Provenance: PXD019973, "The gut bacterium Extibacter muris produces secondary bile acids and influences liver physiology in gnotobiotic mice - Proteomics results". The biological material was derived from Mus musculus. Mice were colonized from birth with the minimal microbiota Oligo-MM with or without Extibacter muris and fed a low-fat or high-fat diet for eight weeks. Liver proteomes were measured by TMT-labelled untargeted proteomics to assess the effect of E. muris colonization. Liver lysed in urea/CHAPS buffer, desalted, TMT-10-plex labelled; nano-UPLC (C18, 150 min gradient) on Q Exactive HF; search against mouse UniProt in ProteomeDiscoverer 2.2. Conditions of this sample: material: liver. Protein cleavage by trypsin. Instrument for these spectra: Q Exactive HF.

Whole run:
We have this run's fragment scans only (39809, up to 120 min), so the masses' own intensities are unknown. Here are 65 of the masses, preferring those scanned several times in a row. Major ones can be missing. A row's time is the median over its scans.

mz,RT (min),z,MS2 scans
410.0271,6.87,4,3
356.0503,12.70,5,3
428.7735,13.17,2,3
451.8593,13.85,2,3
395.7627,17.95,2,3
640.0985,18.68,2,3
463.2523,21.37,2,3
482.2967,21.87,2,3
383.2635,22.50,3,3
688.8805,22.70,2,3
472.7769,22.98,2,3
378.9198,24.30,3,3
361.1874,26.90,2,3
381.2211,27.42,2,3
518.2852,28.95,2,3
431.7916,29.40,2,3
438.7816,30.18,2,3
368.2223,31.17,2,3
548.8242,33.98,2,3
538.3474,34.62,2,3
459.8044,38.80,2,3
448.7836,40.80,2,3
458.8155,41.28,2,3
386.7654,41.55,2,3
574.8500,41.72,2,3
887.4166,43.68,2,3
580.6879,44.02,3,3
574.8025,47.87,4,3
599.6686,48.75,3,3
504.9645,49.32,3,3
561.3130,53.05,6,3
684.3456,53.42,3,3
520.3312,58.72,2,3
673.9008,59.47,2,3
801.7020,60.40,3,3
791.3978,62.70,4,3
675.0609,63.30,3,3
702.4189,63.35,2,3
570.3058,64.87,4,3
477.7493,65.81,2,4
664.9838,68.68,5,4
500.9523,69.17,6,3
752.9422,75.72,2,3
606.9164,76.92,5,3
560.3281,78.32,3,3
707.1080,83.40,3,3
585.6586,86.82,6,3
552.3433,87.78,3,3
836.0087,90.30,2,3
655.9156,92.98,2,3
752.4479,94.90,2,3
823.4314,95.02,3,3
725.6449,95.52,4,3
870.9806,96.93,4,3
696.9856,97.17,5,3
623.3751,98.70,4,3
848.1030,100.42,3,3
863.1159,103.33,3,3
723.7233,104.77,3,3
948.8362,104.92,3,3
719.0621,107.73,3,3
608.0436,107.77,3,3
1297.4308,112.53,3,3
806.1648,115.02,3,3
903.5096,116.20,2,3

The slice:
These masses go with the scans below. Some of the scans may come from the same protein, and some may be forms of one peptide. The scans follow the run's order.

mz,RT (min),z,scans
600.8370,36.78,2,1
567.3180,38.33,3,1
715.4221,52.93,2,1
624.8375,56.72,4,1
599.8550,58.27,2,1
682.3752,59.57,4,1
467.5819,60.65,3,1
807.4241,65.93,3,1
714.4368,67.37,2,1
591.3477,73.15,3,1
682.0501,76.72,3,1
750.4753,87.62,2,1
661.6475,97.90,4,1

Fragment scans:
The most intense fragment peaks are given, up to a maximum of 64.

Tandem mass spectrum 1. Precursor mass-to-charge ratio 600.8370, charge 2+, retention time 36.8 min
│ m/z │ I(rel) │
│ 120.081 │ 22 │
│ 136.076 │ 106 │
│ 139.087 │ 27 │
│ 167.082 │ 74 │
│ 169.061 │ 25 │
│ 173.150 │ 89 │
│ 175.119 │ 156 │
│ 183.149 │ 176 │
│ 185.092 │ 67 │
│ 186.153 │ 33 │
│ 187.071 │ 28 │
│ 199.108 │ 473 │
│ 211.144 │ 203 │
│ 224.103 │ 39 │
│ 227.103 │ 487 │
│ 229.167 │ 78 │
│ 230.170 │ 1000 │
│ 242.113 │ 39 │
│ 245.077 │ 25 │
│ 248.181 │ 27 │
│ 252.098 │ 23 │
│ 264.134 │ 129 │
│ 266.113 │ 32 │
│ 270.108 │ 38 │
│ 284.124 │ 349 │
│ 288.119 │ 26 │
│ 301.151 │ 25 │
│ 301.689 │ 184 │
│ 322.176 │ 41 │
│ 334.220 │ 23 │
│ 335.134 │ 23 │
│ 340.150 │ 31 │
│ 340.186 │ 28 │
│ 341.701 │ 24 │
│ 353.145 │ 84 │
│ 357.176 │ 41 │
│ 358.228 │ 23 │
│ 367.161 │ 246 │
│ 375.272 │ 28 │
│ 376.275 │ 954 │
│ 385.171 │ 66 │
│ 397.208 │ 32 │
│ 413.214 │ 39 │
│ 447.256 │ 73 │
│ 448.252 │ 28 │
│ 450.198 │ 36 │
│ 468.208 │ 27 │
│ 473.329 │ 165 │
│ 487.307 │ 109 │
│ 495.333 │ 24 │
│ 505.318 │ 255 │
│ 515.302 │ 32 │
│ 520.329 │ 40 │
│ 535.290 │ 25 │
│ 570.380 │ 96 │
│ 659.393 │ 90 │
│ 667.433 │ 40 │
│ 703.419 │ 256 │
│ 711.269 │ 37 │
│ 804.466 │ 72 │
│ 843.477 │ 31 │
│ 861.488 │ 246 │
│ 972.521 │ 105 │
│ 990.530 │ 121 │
Plausible peptides:
1. LPEGTTPEK[TMT6plex] 99%
Protein: Serotransferrin (Tf, Q921I1)
Matched peaks:
| m/z | ion |
|---|---|
| 183.149 | a2 |
| 211.144 | b2 |
| 230.170 | whole tag |
| 266.113 | internal PEG-H2O |
| 270.108 | internal EGT-H2O |
| 284.124 | internal PEG |
| 288.119 | internal EGT |
| 322.176 | b3-H2O |
| 340.186 | b3 |
| 357.176 | internal GTTP |
| 376.275 | y1 |
| 385.171 | internal PEGT |
| 397.208 | b4 |
| 487.307 | y2-H2O |
| 505.318 | y2 |
| 535.290 | y8-H2O++ |
| 703.419 | y4 |
| 804.466 | y5 |
| 843.477 | y6-H2O |
| 861.488 | y6 |
| 972.521 | y7-H2O |
| 990.530 | y7 |

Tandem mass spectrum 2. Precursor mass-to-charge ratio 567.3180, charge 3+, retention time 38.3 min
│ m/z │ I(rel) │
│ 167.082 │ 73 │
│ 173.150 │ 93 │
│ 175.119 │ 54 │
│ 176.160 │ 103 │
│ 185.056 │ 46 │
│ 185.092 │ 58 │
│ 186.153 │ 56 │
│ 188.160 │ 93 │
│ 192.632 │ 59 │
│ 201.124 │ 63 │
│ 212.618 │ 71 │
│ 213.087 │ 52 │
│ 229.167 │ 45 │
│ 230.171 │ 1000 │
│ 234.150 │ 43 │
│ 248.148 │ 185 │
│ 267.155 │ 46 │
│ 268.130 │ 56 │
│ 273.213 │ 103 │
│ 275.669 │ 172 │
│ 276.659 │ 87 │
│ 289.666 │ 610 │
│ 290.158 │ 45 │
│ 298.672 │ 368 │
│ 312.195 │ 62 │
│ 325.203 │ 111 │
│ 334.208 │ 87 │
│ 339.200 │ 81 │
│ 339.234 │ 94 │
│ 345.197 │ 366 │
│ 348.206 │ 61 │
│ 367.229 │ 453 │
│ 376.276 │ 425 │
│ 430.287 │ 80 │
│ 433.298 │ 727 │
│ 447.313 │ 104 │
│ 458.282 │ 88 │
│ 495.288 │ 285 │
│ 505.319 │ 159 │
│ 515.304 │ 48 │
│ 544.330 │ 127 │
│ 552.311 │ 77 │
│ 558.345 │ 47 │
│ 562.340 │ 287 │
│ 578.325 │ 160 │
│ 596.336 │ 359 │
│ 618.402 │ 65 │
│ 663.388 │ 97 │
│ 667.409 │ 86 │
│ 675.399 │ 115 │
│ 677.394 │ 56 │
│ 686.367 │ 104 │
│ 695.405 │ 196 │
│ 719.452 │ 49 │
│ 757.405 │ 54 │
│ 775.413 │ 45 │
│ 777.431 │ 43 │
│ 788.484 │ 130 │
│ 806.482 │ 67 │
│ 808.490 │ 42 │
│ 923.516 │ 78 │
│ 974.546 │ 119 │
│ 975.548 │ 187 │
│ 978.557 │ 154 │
Plausible peptides:
1. [TMT6plex]-HQTVLDNTEGK[TMT6plex] 99%
Protein: Serotransferrin (Tf, Q921I1)
Matched peaks:
| m/z | ion |
|---|---|
| 201.124 | internal TV |
| 230.171 | whole tag |
| 248.148 | b2++ |
| 289.666 | b3-H2O++ |
| 290.158 | b3-NH3++ |
| 298.672 | b3++ |
| 339.200 | b4-H2O++ |
| 339.234 | a1 |
| 348.206 | b4++ |
| 367.229 | b1 |
| 376.276 | y1 |
| 433.298 | y2 |
| 495.288 | b2 |
| 544.330 | y3-H2O |
| 562.340 | y3 |
| 578.325 | b3-H2O |
| 596.336 | b3 |
| 663.388 | y4 |
| 667.409 | a4 |
| 677.394 | b4-H2O |
| 695.405 | b4 |
| 777.431 | y5 |
| 808.490 | b5 |
| 923.516 | b6 |
Likely also present: [TMT6plex]-DLGGNAK[TMT6plex]/2 at m/z 566.84, with y2 447.313, b2 458.282, b3 515.304, y5 675.399, b5 686.367, b6 757.405, y6 788.484

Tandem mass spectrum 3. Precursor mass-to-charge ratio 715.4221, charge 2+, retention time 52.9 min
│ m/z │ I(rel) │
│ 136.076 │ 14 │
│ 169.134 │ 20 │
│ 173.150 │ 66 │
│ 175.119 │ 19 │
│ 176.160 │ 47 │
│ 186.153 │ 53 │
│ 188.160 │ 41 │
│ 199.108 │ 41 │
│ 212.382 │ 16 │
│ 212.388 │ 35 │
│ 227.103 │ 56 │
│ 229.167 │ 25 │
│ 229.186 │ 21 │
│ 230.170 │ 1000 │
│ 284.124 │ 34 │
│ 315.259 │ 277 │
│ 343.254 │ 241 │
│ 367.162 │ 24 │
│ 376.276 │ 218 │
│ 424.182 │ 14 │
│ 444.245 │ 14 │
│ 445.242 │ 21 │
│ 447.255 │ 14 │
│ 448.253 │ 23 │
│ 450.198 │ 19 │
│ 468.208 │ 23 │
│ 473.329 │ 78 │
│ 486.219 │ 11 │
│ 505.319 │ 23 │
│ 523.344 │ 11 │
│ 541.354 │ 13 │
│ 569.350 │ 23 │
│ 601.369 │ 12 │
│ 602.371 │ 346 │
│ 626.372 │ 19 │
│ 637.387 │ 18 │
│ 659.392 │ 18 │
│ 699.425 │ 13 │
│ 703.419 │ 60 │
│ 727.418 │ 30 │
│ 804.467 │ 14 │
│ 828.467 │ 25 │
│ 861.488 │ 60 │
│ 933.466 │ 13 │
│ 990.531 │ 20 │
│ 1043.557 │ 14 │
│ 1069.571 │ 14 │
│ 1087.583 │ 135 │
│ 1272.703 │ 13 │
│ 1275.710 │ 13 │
Against scan 1, this peptide measures about 229.17 Da heavier. Shared peaks include scan 1's y1, y2, y4, y5, y6 and y7. Shifted by that mass: that scan's b3 to 569.350, b4 to 626.372.
Plausible peptides:
1. [TMT6plex]-LPEGTTPEK[TMT6plex] 99%
Protein: Serotransferrin (Tf, Q921I1)
Matched peaks:
| m/z | ion |
|---|---|
| 199.108 | internal TP |
| 227.103 | internal PE |
| 230.170 | whole tag |
| 284.124 | internal PEG |
| 315.259 | a1 |
| 343.254 | b1 |
| 376.276 | y1 |
| 486.219 | internal PEGTT |
| 505.319 | y2 |
| 541.354 | a3 |
| 569.350 | b3 |
| 602.371 | y3 |
| 626.372 | b4 |
| 699.425 | a5 |
| 703.419 | y4 |
| 727.418 | b5 |
| 804.467 | y5 |
| 828.467 | b6 |
| 861.488 | y6 |
| 990.531 | y7 |
| 1069.571 | y8-H2O |
| 1087.583 | y8 |

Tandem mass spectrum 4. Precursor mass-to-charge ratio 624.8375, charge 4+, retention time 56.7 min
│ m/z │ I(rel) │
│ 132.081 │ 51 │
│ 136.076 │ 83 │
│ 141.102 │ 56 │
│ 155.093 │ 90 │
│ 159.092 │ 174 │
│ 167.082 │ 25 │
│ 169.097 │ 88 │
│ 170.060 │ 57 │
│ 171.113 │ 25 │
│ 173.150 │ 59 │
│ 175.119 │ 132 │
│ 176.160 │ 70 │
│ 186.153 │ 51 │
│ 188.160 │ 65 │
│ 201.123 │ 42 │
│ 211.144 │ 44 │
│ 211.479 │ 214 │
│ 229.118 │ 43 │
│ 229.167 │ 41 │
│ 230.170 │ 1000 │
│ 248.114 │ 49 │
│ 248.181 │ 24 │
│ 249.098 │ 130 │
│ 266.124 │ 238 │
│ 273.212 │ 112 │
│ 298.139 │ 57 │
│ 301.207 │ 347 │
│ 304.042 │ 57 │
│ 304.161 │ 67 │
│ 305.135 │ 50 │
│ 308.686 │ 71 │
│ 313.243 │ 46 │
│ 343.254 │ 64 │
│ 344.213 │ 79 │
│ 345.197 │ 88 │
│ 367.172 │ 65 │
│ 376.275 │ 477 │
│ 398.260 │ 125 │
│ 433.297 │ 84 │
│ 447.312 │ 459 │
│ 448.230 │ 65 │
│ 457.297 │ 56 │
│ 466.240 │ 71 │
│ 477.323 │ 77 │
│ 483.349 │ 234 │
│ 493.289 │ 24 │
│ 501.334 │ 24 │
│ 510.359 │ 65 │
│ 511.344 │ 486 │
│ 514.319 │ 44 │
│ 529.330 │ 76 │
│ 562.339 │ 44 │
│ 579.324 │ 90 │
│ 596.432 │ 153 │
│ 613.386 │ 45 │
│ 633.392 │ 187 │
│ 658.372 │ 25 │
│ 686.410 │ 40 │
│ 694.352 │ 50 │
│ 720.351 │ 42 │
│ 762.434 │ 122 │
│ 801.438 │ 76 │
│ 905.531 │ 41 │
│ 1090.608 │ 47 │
Plausible peptides:
1. HQTVLDNTEGK[TMT6plex]NPAEWAK[TMT6plex] 99%
Protein: Serotransferrin (Tf, Q921I1)
Matched peaks:
| m/z | ion |
|---|---|
| 159.092 | imm(W) |
| 230.170 | whole tag |
| 248.114 | b2-H2O |
| 249.098 | b2-NH3 |
| 266.124 | b2 |
| 298.139 | internal PAE |
| 308.686 | y3-NH3++ |
| 367.172 | b3 |
| 376.275 | y1 |
| 447.312 | y2 |
| 448.230 | b4-H2O |
| 466.240 | b4 |
| 529.330 | internal GK[TMT6plex]N |
| 579.324 | b5 |
| 633.392 | y3 |
| 658.372 | internal EGK[TMT6plex]N |
| 694.352 | b6 |
| 762.434 | y4 |

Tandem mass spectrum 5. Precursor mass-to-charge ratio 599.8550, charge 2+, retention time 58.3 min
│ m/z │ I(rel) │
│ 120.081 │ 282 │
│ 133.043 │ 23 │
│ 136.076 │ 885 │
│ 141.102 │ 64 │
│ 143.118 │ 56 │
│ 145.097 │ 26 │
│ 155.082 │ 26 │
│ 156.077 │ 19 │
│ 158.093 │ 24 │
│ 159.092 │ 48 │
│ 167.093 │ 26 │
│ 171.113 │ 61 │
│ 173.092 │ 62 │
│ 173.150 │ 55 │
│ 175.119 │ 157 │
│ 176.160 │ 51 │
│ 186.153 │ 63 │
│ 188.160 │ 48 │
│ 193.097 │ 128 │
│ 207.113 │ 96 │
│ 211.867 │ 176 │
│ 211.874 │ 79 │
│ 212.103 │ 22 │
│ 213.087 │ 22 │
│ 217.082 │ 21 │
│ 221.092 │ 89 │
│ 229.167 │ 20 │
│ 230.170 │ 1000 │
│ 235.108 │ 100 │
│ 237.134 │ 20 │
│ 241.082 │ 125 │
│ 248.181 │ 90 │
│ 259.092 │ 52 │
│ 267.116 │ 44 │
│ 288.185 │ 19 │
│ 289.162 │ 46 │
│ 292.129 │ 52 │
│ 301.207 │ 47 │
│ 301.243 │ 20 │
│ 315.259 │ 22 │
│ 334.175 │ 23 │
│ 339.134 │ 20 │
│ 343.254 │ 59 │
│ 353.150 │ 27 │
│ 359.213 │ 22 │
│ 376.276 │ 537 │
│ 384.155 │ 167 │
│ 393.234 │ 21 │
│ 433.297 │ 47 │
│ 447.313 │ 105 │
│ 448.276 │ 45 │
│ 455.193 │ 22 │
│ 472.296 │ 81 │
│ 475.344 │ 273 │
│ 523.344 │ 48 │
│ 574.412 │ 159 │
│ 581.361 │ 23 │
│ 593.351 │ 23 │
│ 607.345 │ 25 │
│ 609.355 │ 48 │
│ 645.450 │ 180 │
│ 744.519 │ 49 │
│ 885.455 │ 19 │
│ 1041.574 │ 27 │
Plausible peptides:
1. GYYAVAVVK[TMT6plex] 99%
Protein: Serotransferrin (Tf, Q921I1)
Matched peaks:
| m/z | ion |
|---|---|
| 136.076 | imm(Y) |
| 193.097 | a2 |
| 221.092 | b2 |
| 230.170 | whole tag |
| 334.175 | internal YAV |
| 376.276 | y1 |
| 384.155 | b3 |
| 455.193 | b4 |
| 475.344 | y2 |
| 574.412 | y3 |
| 645.450 | y4 |
| 744.519 | y5 |

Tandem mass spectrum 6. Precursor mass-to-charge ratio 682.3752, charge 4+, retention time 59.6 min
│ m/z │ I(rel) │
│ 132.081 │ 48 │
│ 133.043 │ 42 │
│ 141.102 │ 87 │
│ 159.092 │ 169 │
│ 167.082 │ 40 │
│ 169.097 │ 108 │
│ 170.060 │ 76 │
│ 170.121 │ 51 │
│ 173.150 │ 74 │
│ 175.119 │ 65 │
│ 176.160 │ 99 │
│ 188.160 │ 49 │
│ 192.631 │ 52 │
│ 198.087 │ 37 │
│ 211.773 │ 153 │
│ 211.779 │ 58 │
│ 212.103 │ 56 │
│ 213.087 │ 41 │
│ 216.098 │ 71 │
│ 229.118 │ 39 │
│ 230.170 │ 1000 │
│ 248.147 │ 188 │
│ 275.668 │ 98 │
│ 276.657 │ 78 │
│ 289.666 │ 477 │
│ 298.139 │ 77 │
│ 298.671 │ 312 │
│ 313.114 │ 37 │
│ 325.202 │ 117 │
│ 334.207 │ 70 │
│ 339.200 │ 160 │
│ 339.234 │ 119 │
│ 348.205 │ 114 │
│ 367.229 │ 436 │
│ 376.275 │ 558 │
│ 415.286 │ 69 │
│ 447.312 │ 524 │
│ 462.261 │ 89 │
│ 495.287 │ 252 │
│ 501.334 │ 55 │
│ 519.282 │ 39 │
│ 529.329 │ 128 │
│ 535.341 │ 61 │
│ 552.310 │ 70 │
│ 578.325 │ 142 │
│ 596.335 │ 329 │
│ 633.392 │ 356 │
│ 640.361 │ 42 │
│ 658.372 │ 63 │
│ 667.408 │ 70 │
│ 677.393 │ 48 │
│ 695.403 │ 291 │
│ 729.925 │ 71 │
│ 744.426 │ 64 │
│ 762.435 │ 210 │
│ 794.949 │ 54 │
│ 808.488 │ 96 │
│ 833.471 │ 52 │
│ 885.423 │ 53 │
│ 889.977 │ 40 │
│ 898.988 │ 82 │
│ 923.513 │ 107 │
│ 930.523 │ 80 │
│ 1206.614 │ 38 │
Plausible peptides:
1. [TMT6plex]-HQTVLDNTEGK[TMT6plex]NPAEWAK[TMT6plex] with an M+1 precursor 35%
2. [TMT6plex]-HQTVLDNTEGK[TMT6plex]N[Deamidated]PAEWAK[TMT6plex] 20%
3. [TMT6plex]-HQTVLDN[Deamidated]TEGK[TMT6plex]NPAEWAK[TMT6plex] 15%
Protein: Serotransferrin (Tf, Q921I1), if the peptide is right
Matched peaks for the first candidate:
| m/z | ion |
|---|---|
| 141.102 | internal PA-CO |
| 159.092 | imm(W) |
| 169.097 | internal PA |
| 198.087 | internal NT-H2O |
| 212.103 | internal NP |
| 216.098 | internal NT |
| 229.118 | internal LD |
| 230.170 | whole tag |
| 248.147 | b2++ |
| 289.666 | b3-H2O++ |
| 298.139 | internal PAE |
| 298.671 | b3++ |
| 339.200 | b4-H2O++ |
| 339.234 | a1 |
| 348.205 | b4++ |
| 367.229 | b1 |
| 376.275 | y1 |
| 415.286 | internal GK[TMT6plex] |
| 447.312 | y2 |
| 462.261 | b6++ |
| 495.287 | b2 |
| 519.282 | b7++ |
| 529.329 | internal GK[TMT6plex]N |
| 578.325 | b3-H2O |
| 596.335 | b3 |
| 633.392 | y3 |
| 658.372 | internal EGK[TMT6plex]N |
| 667.408 | a4 |
| 677.393 | b4-H2O |
| 695.403 | b4 |
| 729.925 | y9++ |
| 744.426 | y4-H2O |
| 762.435 | y4 |
| 808.488 | b5 |
| 833.471 | y5 |
| 889.977 | b12-NH3++ |
| 923.513 | b6 |
| 930.523 | y6 |

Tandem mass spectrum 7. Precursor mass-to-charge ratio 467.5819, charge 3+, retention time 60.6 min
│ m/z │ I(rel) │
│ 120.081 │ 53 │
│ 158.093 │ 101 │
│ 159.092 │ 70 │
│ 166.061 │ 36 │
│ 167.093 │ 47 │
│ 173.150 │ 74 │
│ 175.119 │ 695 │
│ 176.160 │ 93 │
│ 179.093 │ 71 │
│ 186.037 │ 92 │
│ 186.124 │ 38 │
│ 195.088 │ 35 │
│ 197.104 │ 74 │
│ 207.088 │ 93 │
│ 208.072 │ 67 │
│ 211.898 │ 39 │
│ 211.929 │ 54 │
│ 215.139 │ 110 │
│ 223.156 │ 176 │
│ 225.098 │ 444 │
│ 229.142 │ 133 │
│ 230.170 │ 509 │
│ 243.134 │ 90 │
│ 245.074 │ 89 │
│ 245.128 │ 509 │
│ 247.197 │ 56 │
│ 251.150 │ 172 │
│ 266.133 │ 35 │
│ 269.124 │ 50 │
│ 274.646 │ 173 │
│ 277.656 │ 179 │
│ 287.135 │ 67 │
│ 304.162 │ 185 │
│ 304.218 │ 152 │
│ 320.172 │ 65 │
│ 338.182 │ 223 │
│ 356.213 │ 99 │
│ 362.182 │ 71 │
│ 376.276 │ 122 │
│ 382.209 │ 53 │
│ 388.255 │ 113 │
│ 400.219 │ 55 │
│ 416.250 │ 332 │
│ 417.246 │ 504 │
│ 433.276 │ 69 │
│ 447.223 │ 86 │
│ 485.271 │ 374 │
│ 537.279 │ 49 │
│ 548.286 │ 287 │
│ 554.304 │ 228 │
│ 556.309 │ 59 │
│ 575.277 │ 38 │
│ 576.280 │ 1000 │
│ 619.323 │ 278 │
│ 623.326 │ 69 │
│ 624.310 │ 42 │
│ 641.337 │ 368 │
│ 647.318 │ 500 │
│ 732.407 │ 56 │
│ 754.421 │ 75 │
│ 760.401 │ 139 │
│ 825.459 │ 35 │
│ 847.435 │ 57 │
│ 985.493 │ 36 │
Plausible peptides:
1. [TMT6plex]-WC[Carbamidomethyl]ALSHLER 99%
Protein: Serotransferrin (Tf, Q921I1)
Matched peaks:
| m/z | ion |
|---|---|
| 158.093 | y1-NH3 |
| 159.092 | imm(W) |
| 175.119 | y1 |
| 197.104 | internal SH-CO |
| 207.088 | internal SH-H2O |
| 215.139 | internal LE-CO |
| 223.156 | internal HL-CO |
| 225.098 | internal SH |
| 230.170 | whole tag |
| 243.134 | internal LE |
| 251.150 | internal HL |
| 277.656 | y4++ |
| 287.135 | y2-NH3 |
| 304.162 | y2 |
| 320.172 | internal LSH-H2O |
| 338.182 | internal LSH |
| 388.255 | a1 |
| 400.219 | y3-NH3 |
| 416.250 | b1 |
| 417.246 | y3 |
| 537.279 | y4-NH3 |
| 548.286 | a2 |
| 554.304 | y4 |
| 576.280 | b2 |
| 619.323 | a3 |
| 623.326 | y5-H2O |
| 624.310 | y5-NH3 |
| 641.337 | y5 |
| 647.318 | b3 |
| 732.407 | a4 |
| 754.421 | y6 |
| 760.401 | b4 |
| 825.459 | y7 |
| 847.435 | b5 |
| 985.493 | y8 |

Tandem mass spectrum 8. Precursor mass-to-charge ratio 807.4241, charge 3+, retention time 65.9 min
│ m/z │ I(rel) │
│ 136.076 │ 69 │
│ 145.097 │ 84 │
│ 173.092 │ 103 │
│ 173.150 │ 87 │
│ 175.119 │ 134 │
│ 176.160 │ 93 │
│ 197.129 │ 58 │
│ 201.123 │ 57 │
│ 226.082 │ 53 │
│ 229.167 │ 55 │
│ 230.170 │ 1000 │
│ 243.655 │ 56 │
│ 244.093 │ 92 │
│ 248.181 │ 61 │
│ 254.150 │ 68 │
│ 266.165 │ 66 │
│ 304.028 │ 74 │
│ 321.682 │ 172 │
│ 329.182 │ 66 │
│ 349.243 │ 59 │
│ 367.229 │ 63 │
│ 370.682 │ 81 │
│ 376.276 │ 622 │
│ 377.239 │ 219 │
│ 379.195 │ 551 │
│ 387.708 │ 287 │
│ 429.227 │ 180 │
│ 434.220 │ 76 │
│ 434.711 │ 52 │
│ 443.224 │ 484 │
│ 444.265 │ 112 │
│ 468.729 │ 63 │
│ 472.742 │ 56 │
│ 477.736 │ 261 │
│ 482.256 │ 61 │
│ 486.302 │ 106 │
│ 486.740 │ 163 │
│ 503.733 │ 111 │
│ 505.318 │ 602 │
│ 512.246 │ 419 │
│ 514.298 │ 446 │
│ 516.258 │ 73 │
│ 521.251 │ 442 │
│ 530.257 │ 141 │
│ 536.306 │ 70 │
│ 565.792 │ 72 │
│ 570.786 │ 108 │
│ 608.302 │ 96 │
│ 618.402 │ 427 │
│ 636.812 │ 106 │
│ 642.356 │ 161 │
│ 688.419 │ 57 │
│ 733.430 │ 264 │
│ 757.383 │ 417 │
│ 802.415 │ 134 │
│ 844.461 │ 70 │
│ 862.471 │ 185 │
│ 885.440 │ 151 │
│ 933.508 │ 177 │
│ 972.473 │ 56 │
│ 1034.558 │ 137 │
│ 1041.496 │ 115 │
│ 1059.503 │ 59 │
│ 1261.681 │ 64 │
Plausible peptides: unknown

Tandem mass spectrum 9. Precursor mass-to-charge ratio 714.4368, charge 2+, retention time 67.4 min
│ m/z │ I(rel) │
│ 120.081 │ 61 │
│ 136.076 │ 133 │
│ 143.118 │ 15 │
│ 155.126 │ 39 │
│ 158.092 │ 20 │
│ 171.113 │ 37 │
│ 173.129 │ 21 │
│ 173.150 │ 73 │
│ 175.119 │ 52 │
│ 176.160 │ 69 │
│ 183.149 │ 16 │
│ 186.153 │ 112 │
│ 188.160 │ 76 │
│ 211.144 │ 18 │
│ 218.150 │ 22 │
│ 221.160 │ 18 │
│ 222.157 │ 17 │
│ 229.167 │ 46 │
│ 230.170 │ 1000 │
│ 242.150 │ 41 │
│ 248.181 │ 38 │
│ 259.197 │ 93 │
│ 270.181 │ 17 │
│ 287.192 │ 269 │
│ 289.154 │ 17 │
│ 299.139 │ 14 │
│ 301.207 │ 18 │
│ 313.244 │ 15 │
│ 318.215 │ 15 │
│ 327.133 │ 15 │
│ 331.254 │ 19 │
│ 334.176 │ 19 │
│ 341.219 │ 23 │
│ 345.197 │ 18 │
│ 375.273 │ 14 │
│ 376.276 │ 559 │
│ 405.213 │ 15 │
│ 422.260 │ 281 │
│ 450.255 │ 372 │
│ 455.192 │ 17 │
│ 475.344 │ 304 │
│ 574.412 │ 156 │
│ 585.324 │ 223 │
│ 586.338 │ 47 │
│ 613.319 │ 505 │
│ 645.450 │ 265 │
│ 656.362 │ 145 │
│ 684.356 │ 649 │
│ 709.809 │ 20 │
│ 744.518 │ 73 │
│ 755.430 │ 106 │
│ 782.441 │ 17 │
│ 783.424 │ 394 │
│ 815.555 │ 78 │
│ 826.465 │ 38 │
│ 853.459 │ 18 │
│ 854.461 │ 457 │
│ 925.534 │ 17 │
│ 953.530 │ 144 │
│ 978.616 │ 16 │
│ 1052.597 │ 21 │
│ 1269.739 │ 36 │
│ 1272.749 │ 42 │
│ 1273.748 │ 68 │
Compared with scan 5, the neutral mass is about 229.16 Da heavier. Recurring here: scan 5's y1, y2, y3, y4 and y5. Shifted by that mass: scan 5's b2 to 450.255, b3 to 613.319, b4 to 684.356.
Plausible peptides:
1. [TMT6plex]-GYYAVAVVK[TMT6plex] 99%
Protein: Serotransferrin (Tf, Q921I1)
Matched peaks:
| m/z | ion |
|---|---|
| 136.076 | imm(Y) |
| 143.118 | internal AV-CO |
| 171.113 | internal AV |
| 230.170 | whole tag |
| 242.150 | internal AVA |
| 259.197 | a1 |
| 270.181 | internal VAV |
| 287.192 | b1 |
| 299.139 | internal YY-CO |
| 327.133 | internal YY |
| 334.176 | internal YAV |
| 341.219 | internal AVAV |
| 376.276 | y1 |
| 405.213 | internal YAVA |
| 422.260 | a2 |
| 450.255 | b2 |
| 475.344 | y2 |
| 574.412 | y3 |
| 585.324 | a3 |
| 613.319 | b3 |
| 645.450 | y4 |
| 656.362 | a4 |
| 684.356 | b4 |
| 744.518 | y5 |
| 755.430 | a5 |
| 783.424 | b5 |
| 815.555 | y6 |
| 826.465 | a6 |
| 854.461 | b6 |
| 925.534 | a7 |
| 953.530 | b7 |
| 978.616 | y7 |
| 1052.597 | b8 |

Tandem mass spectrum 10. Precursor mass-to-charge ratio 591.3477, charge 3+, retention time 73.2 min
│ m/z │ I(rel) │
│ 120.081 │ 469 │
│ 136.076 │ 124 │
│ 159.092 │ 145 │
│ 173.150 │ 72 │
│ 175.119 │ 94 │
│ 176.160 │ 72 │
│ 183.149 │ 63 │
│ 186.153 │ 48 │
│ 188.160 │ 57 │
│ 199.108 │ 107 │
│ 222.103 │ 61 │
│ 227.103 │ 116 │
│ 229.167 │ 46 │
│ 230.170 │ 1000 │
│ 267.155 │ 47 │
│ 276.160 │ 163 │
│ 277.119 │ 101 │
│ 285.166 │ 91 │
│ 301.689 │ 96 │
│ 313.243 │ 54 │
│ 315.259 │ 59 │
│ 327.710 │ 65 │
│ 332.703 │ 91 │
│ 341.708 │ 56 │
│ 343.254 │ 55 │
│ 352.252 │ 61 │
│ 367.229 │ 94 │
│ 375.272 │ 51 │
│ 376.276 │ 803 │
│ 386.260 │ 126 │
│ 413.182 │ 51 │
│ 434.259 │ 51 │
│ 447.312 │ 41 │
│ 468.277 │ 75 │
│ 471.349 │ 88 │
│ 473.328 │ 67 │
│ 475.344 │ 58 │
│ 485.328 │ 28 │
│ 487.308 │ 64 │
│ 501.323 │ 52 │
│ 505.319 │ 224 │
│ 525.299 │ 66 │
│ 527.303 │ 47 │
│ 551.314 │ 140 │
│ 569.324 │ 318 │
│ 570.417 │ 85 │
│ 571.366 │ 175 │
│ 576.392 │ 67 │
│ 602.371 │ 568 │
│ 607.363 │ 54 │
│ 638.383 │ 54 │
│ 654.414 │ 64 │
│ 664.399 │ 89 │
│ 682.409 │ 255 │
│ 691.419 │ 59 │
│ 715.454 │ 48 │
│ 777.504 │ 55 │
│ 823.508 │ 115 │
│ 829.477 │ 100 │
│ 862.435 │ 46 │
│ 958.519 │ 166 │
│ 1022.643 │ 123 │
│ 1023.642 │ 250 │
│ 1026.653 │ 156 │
Plausible peptides:
1. [TMT6plex]-HTTIFEVLPEK[TMT6plex] 99%
Protein: Serotransferrin (Tf, Q921I1)
Matched peaks:
| m/z | ion |
|---|---|
| 120.081 | imm(F) |
| 199.108 | internal PE-CO |
| 227.103 | internal PE |
| 230.170 | whole tag |
| 276.160 | b3-H2O++ |
| 277.119 | internal FE |
| 285.166 | b3++ |
| 301.689 | y3++ |
| 332.703 | b4-H2O++ |
| 341.708 | b4++ |
| 367.229 | b1 |
| 376.276 | y1 |
| 468.277 | b2 |
| 487.308 | y2-H2O |
| 505.319 | y2 |
| 551.314 | b3-H2O |
| 569.324 | b3 |
| 602.371 | y3 |
| 654.414 | a4 |
| 664.399 | b4-H2O |
| 682.409 | b4 |
| 715.454 | y4 |
| 829.477 | b5 |
| 958.519 | b6 |

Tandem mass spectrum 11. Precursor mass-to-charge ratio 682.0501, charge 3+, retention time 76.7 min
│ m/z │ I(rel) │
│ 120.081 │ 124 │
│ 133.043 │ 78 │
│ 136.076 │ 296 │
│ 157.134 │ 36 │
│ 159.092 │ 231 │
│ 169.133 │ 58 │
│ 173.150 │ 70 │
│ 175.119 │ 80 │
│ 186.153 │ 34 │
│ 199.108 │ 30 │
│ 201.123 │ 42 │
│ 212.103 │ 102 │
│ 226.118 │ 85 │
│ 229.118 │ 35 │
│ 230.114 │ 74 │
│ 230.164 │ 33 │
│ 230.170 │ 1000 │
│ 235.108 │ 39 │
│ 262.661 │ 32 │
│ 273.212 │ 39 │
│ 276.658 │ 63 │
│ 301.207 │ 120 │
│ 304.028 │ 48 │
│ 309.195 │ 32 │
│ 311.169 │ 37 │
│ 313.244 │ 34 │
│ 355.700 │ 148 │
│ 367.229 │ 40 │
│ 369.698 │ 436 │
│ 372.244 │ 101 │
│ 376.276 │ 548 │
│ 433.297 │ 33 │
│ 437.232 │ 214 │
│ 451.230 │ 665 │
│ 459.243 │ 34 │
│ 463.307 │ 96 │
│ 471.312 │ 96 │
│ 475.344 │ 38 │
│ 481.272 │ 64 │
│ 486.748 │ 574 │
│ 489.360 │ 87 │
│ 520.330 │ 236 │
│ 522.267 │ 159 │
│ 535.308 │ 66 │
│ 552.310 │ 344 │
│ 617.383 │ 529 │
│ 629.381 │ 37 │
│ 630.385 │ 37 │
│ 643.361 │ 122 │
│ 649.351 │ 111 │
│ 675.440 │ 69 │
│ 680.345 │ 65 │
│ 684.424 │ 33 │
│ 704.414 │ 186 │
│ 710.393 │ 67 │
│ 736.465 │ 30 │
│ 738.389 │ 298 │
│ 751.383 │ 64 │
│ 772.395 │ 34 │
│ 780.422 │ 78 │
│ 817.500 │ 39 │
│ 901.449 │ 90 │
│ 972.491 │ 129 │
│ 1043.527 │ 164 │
Plausible peptides:
1. [TMT6plex]-HNAWYAALALSPGSK[TMT6plex] 99%
Protein: Probable D-lactate dehydrogenase, mitochondrial (Ldhd, Q7TNG8)
Matched peaks:
| m/z | ion |
|---|---|
| 136.076 | imm(Y) |
| 159.092 | imm(W) |
| 201.123 | internal LS |
| 230.170 | whole tag |
| 235.108 | internal YA |
| 276.658 | b3++ |
| 309.195 | y4++ |
| 367.229 | b1 |
| 369.698 | b4++ |
| 376.276 | y1 |
| 451.230 | b5++ |
| 463.307 | y2 |
| 481.272 | b2 |
| 486.748 | b6++ |
| 520.330 | y3 |
| 522.267 | b7++ |
| 552.310 | b3 |
| 617.383 | y4 |
| 704.414 | y5 |
| 710.393 | a4 |
| 738.389 | b4 |
| 817.500 | y6 |
| 901.449 | b5 |
| 972.491 | b6 |
| 1043.527 | b7 |

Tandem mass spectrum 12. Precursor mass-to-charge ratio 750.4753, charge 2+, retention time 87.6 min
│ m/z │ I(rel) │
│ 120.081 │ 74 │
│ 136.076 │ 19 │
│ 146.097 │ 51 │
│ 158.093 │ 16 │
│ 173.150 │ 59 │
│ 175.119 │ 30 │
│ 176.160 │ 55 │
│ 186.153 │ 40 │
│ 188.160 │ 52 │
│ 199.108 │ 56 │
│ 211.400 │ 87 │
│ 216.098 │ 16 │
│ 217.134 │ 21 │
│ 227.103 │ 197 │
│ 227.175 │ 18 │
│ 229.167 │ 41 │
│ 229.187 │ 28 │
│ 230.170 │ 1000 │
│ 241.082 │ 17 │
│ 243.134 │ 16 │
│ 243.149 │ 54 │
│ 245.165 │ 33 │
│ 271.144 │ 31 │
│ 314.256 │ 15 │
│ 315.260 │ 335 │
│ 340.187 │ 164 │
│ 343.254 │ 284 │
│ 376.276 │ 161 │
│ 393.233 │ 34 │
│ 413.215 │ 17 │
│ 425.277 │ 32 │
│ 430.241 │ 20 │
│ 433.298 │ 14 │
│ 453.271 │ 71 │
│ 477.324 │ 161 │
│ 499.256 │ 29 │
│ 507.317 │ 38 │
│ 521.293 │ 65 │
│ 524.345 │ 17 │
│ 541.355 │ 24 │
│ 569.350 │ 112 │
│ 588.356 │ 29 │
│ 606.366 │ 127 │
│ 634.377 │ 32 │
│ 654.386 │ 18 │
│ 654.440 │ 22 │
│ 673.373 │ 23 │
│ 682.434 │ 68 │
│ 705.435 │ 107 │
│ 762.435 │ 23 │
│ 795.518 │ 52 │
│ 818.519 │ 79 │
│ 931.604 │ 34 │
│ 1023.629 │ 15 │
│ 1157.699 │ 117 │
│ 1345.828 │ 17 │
Plausible peptides:
1. [TMT6plex]-LPEILVETK[TMT6plex] 99%
Protein: Probable D-lactate dehydrogenase, mitochondrial (Ldhd, Q7TNG8)
Matched peaks:
| m/z | ion |
|---|---|
| 230.170 | whole tag |
| 315.260 | a1 |
| 340.187 | internal PEI |
| 343.254 | b1 |
| 376.276 | y1 |
| 453.271 | internal PEIL |
| 477.324 | y2 |
| 541.355 | a3 |
| 569.350 | b3 |
| 588.356 | y3-H2O |
| 606.366 | y3 |
| 654.440 | a4 |
| 682.434 | b4 |
| 705.435 | y4 |
| 795.518 | b5 |
| 818.519 | y5 |
| 931.604 | y6 |
| 1023.629 | b7 |
| 1157.699 | y8 |

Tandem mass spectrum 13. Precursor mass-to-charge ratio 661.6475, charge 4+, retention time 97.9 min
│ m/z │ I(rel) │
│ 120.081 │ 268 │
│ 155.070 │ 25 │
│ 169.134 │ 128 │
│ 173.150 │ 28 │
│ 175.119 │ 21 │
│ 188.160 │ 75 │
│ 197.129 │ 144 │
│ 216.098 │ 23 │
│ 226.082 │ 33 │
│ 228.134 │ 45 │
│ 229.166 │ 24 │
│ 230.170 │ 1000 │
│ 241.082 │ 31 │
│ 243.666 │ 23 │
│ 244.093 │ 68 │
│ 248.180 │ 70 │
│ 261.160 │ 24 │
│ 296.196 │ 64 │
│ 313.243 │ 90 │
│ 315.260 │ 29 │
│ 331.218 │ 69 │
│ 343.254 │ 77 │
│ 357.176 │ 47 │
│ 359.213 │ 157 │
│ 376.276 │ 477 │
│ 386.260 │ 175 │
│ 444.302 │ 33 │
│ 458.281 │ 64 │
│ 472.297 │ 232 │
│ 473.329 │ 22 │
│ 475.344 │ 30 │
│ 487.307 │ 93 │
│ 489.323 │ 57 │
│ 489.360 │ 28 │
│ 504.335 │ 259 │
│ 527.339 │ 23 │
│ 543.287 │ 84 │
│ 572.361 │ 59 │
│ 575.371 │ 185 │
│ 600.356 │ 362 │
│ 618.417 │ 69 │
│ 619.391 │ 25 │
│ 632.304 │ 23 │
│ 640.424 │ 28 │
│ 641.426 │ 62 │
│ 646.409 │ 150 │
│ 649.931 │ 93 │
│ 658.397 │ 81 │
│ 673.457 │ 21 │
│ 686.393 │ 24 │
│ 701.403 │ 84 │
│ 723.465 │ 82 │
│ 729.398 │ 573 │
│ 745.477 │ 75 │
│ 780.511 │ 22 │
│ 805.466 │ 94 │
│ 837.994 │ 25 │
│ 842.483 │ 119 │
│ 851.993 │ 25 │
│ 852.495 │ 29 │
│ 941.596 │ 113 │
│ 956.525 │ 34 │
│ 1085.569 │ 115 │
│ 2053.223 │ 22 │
Plausible peptides:
1. [TMT6plex]-ELQELNELFK[TMT6plex]PVVAAQK[TMT6plex] 99%
Protein: Zinc finger CCCH domain-containing protein 15 (Zc3h15, Q3TIV5)
Matched peaks:
| m/z | ion |
|---|---|
| 120.081 | imm(F) |
| 169.134 | internal PV-CO |
| 197.129 | internal PV |
| 216.098 | internal NE-CO |
| 226.082 | internal NE-H2O |
| 228.134 | internal LN |
| 230.170 | whole tag |
| 244.093 | internal NE |
| 261.160 | internal LF |
| 296.196 | internal PVV |
| 331.218 | a1 |
| 357.176 | internal ELN |
| 359.213 | b1 |
| 376.276 | y1 |
| 444.302 | a2 |
| 472.297 | b2 |
| 487.307 | y2-NH3 |
| 504.335 | y2 |
| 572.361 | a3 |
| 575.371 | y3 |
| 600.356 | b3 |
| 618.417 | internal LFK[TMT6plex] |
| 646.409 | y4 |
| 649.931 | y8++ |
| 701.403 | a4 |
| 723.465 | y9++ |
| 729.398 | b4 |
| 745.477 | y5 |
| 842.483 | b5 |
| 851.993 | b10++ |
| 852.495 | b10++ 13C |
| 941.596 | y7 |
| 956.525 | b6 |
| 1085.569 | b7 |

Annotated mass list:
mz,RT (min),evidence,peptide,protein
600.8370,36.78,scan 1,LPEGTTPEK[TMT6plex],Tf
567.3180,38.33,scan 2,[TMT6plex]-HQTVLDNTEGK[TMT6plex],Tf
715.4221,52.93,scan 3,[TMT6plex]-LPEGTTPEK[TMT6plex],Tf
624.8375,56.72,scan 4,HQTVLDNTEGK[TMT6plex]NPAEWAK[TMT6plex],Tf
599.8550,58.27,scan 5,GYYAVAVVK[TMT6plex],Tf
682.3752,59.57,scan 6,[TMT6plex]-HQTVLDNTEGK[TMT6plex]NPAEWAK[TMT6plex] with an M+1 precursor (only a guess),"Tf, if the peptide is right"
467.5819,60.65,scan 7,[TMT6plex]-WC[Carbamidomethyl]ALSHLER,Tf
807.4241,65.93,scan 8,unassigned,-
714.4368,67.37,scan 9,[TMT6plex]-GYYAVAVVK[TMT6plex],Tf
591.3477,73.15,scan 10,[TMT6plex]-HTTIFEVLPEK[TMT6plex],Tf
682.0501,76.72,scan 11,[TMT6plex]-HNAWYAALALSPGSK[TMT6plex],Ldhd
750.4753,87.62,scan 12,[TMT6plex]-LPEILVETK[TMT6plex],Ldhd
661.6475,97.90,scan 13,[TMT6plex]-ELQELNELFK[TMT6plex]PVVAAQK[TMT6plex],Zc3h15

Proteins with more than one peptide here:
- Scans 1, 2, 3, 4, 5, 7, 9 and 10: 6 peptides of Serotransferrin (Tf, Q921I1). These scans cover residues 226-236, 362-370, 447-455, 555-572 and 659-667 of its 697 residues. Scan 6 may belong here too.
- Scans 11 and 12: 2 peptides of Probable D-lactate dehydrogenase, mitochondrial (Ldhd, Q7TNG8). These scans cover residues 348-362 and 375-383 of its 484 residues.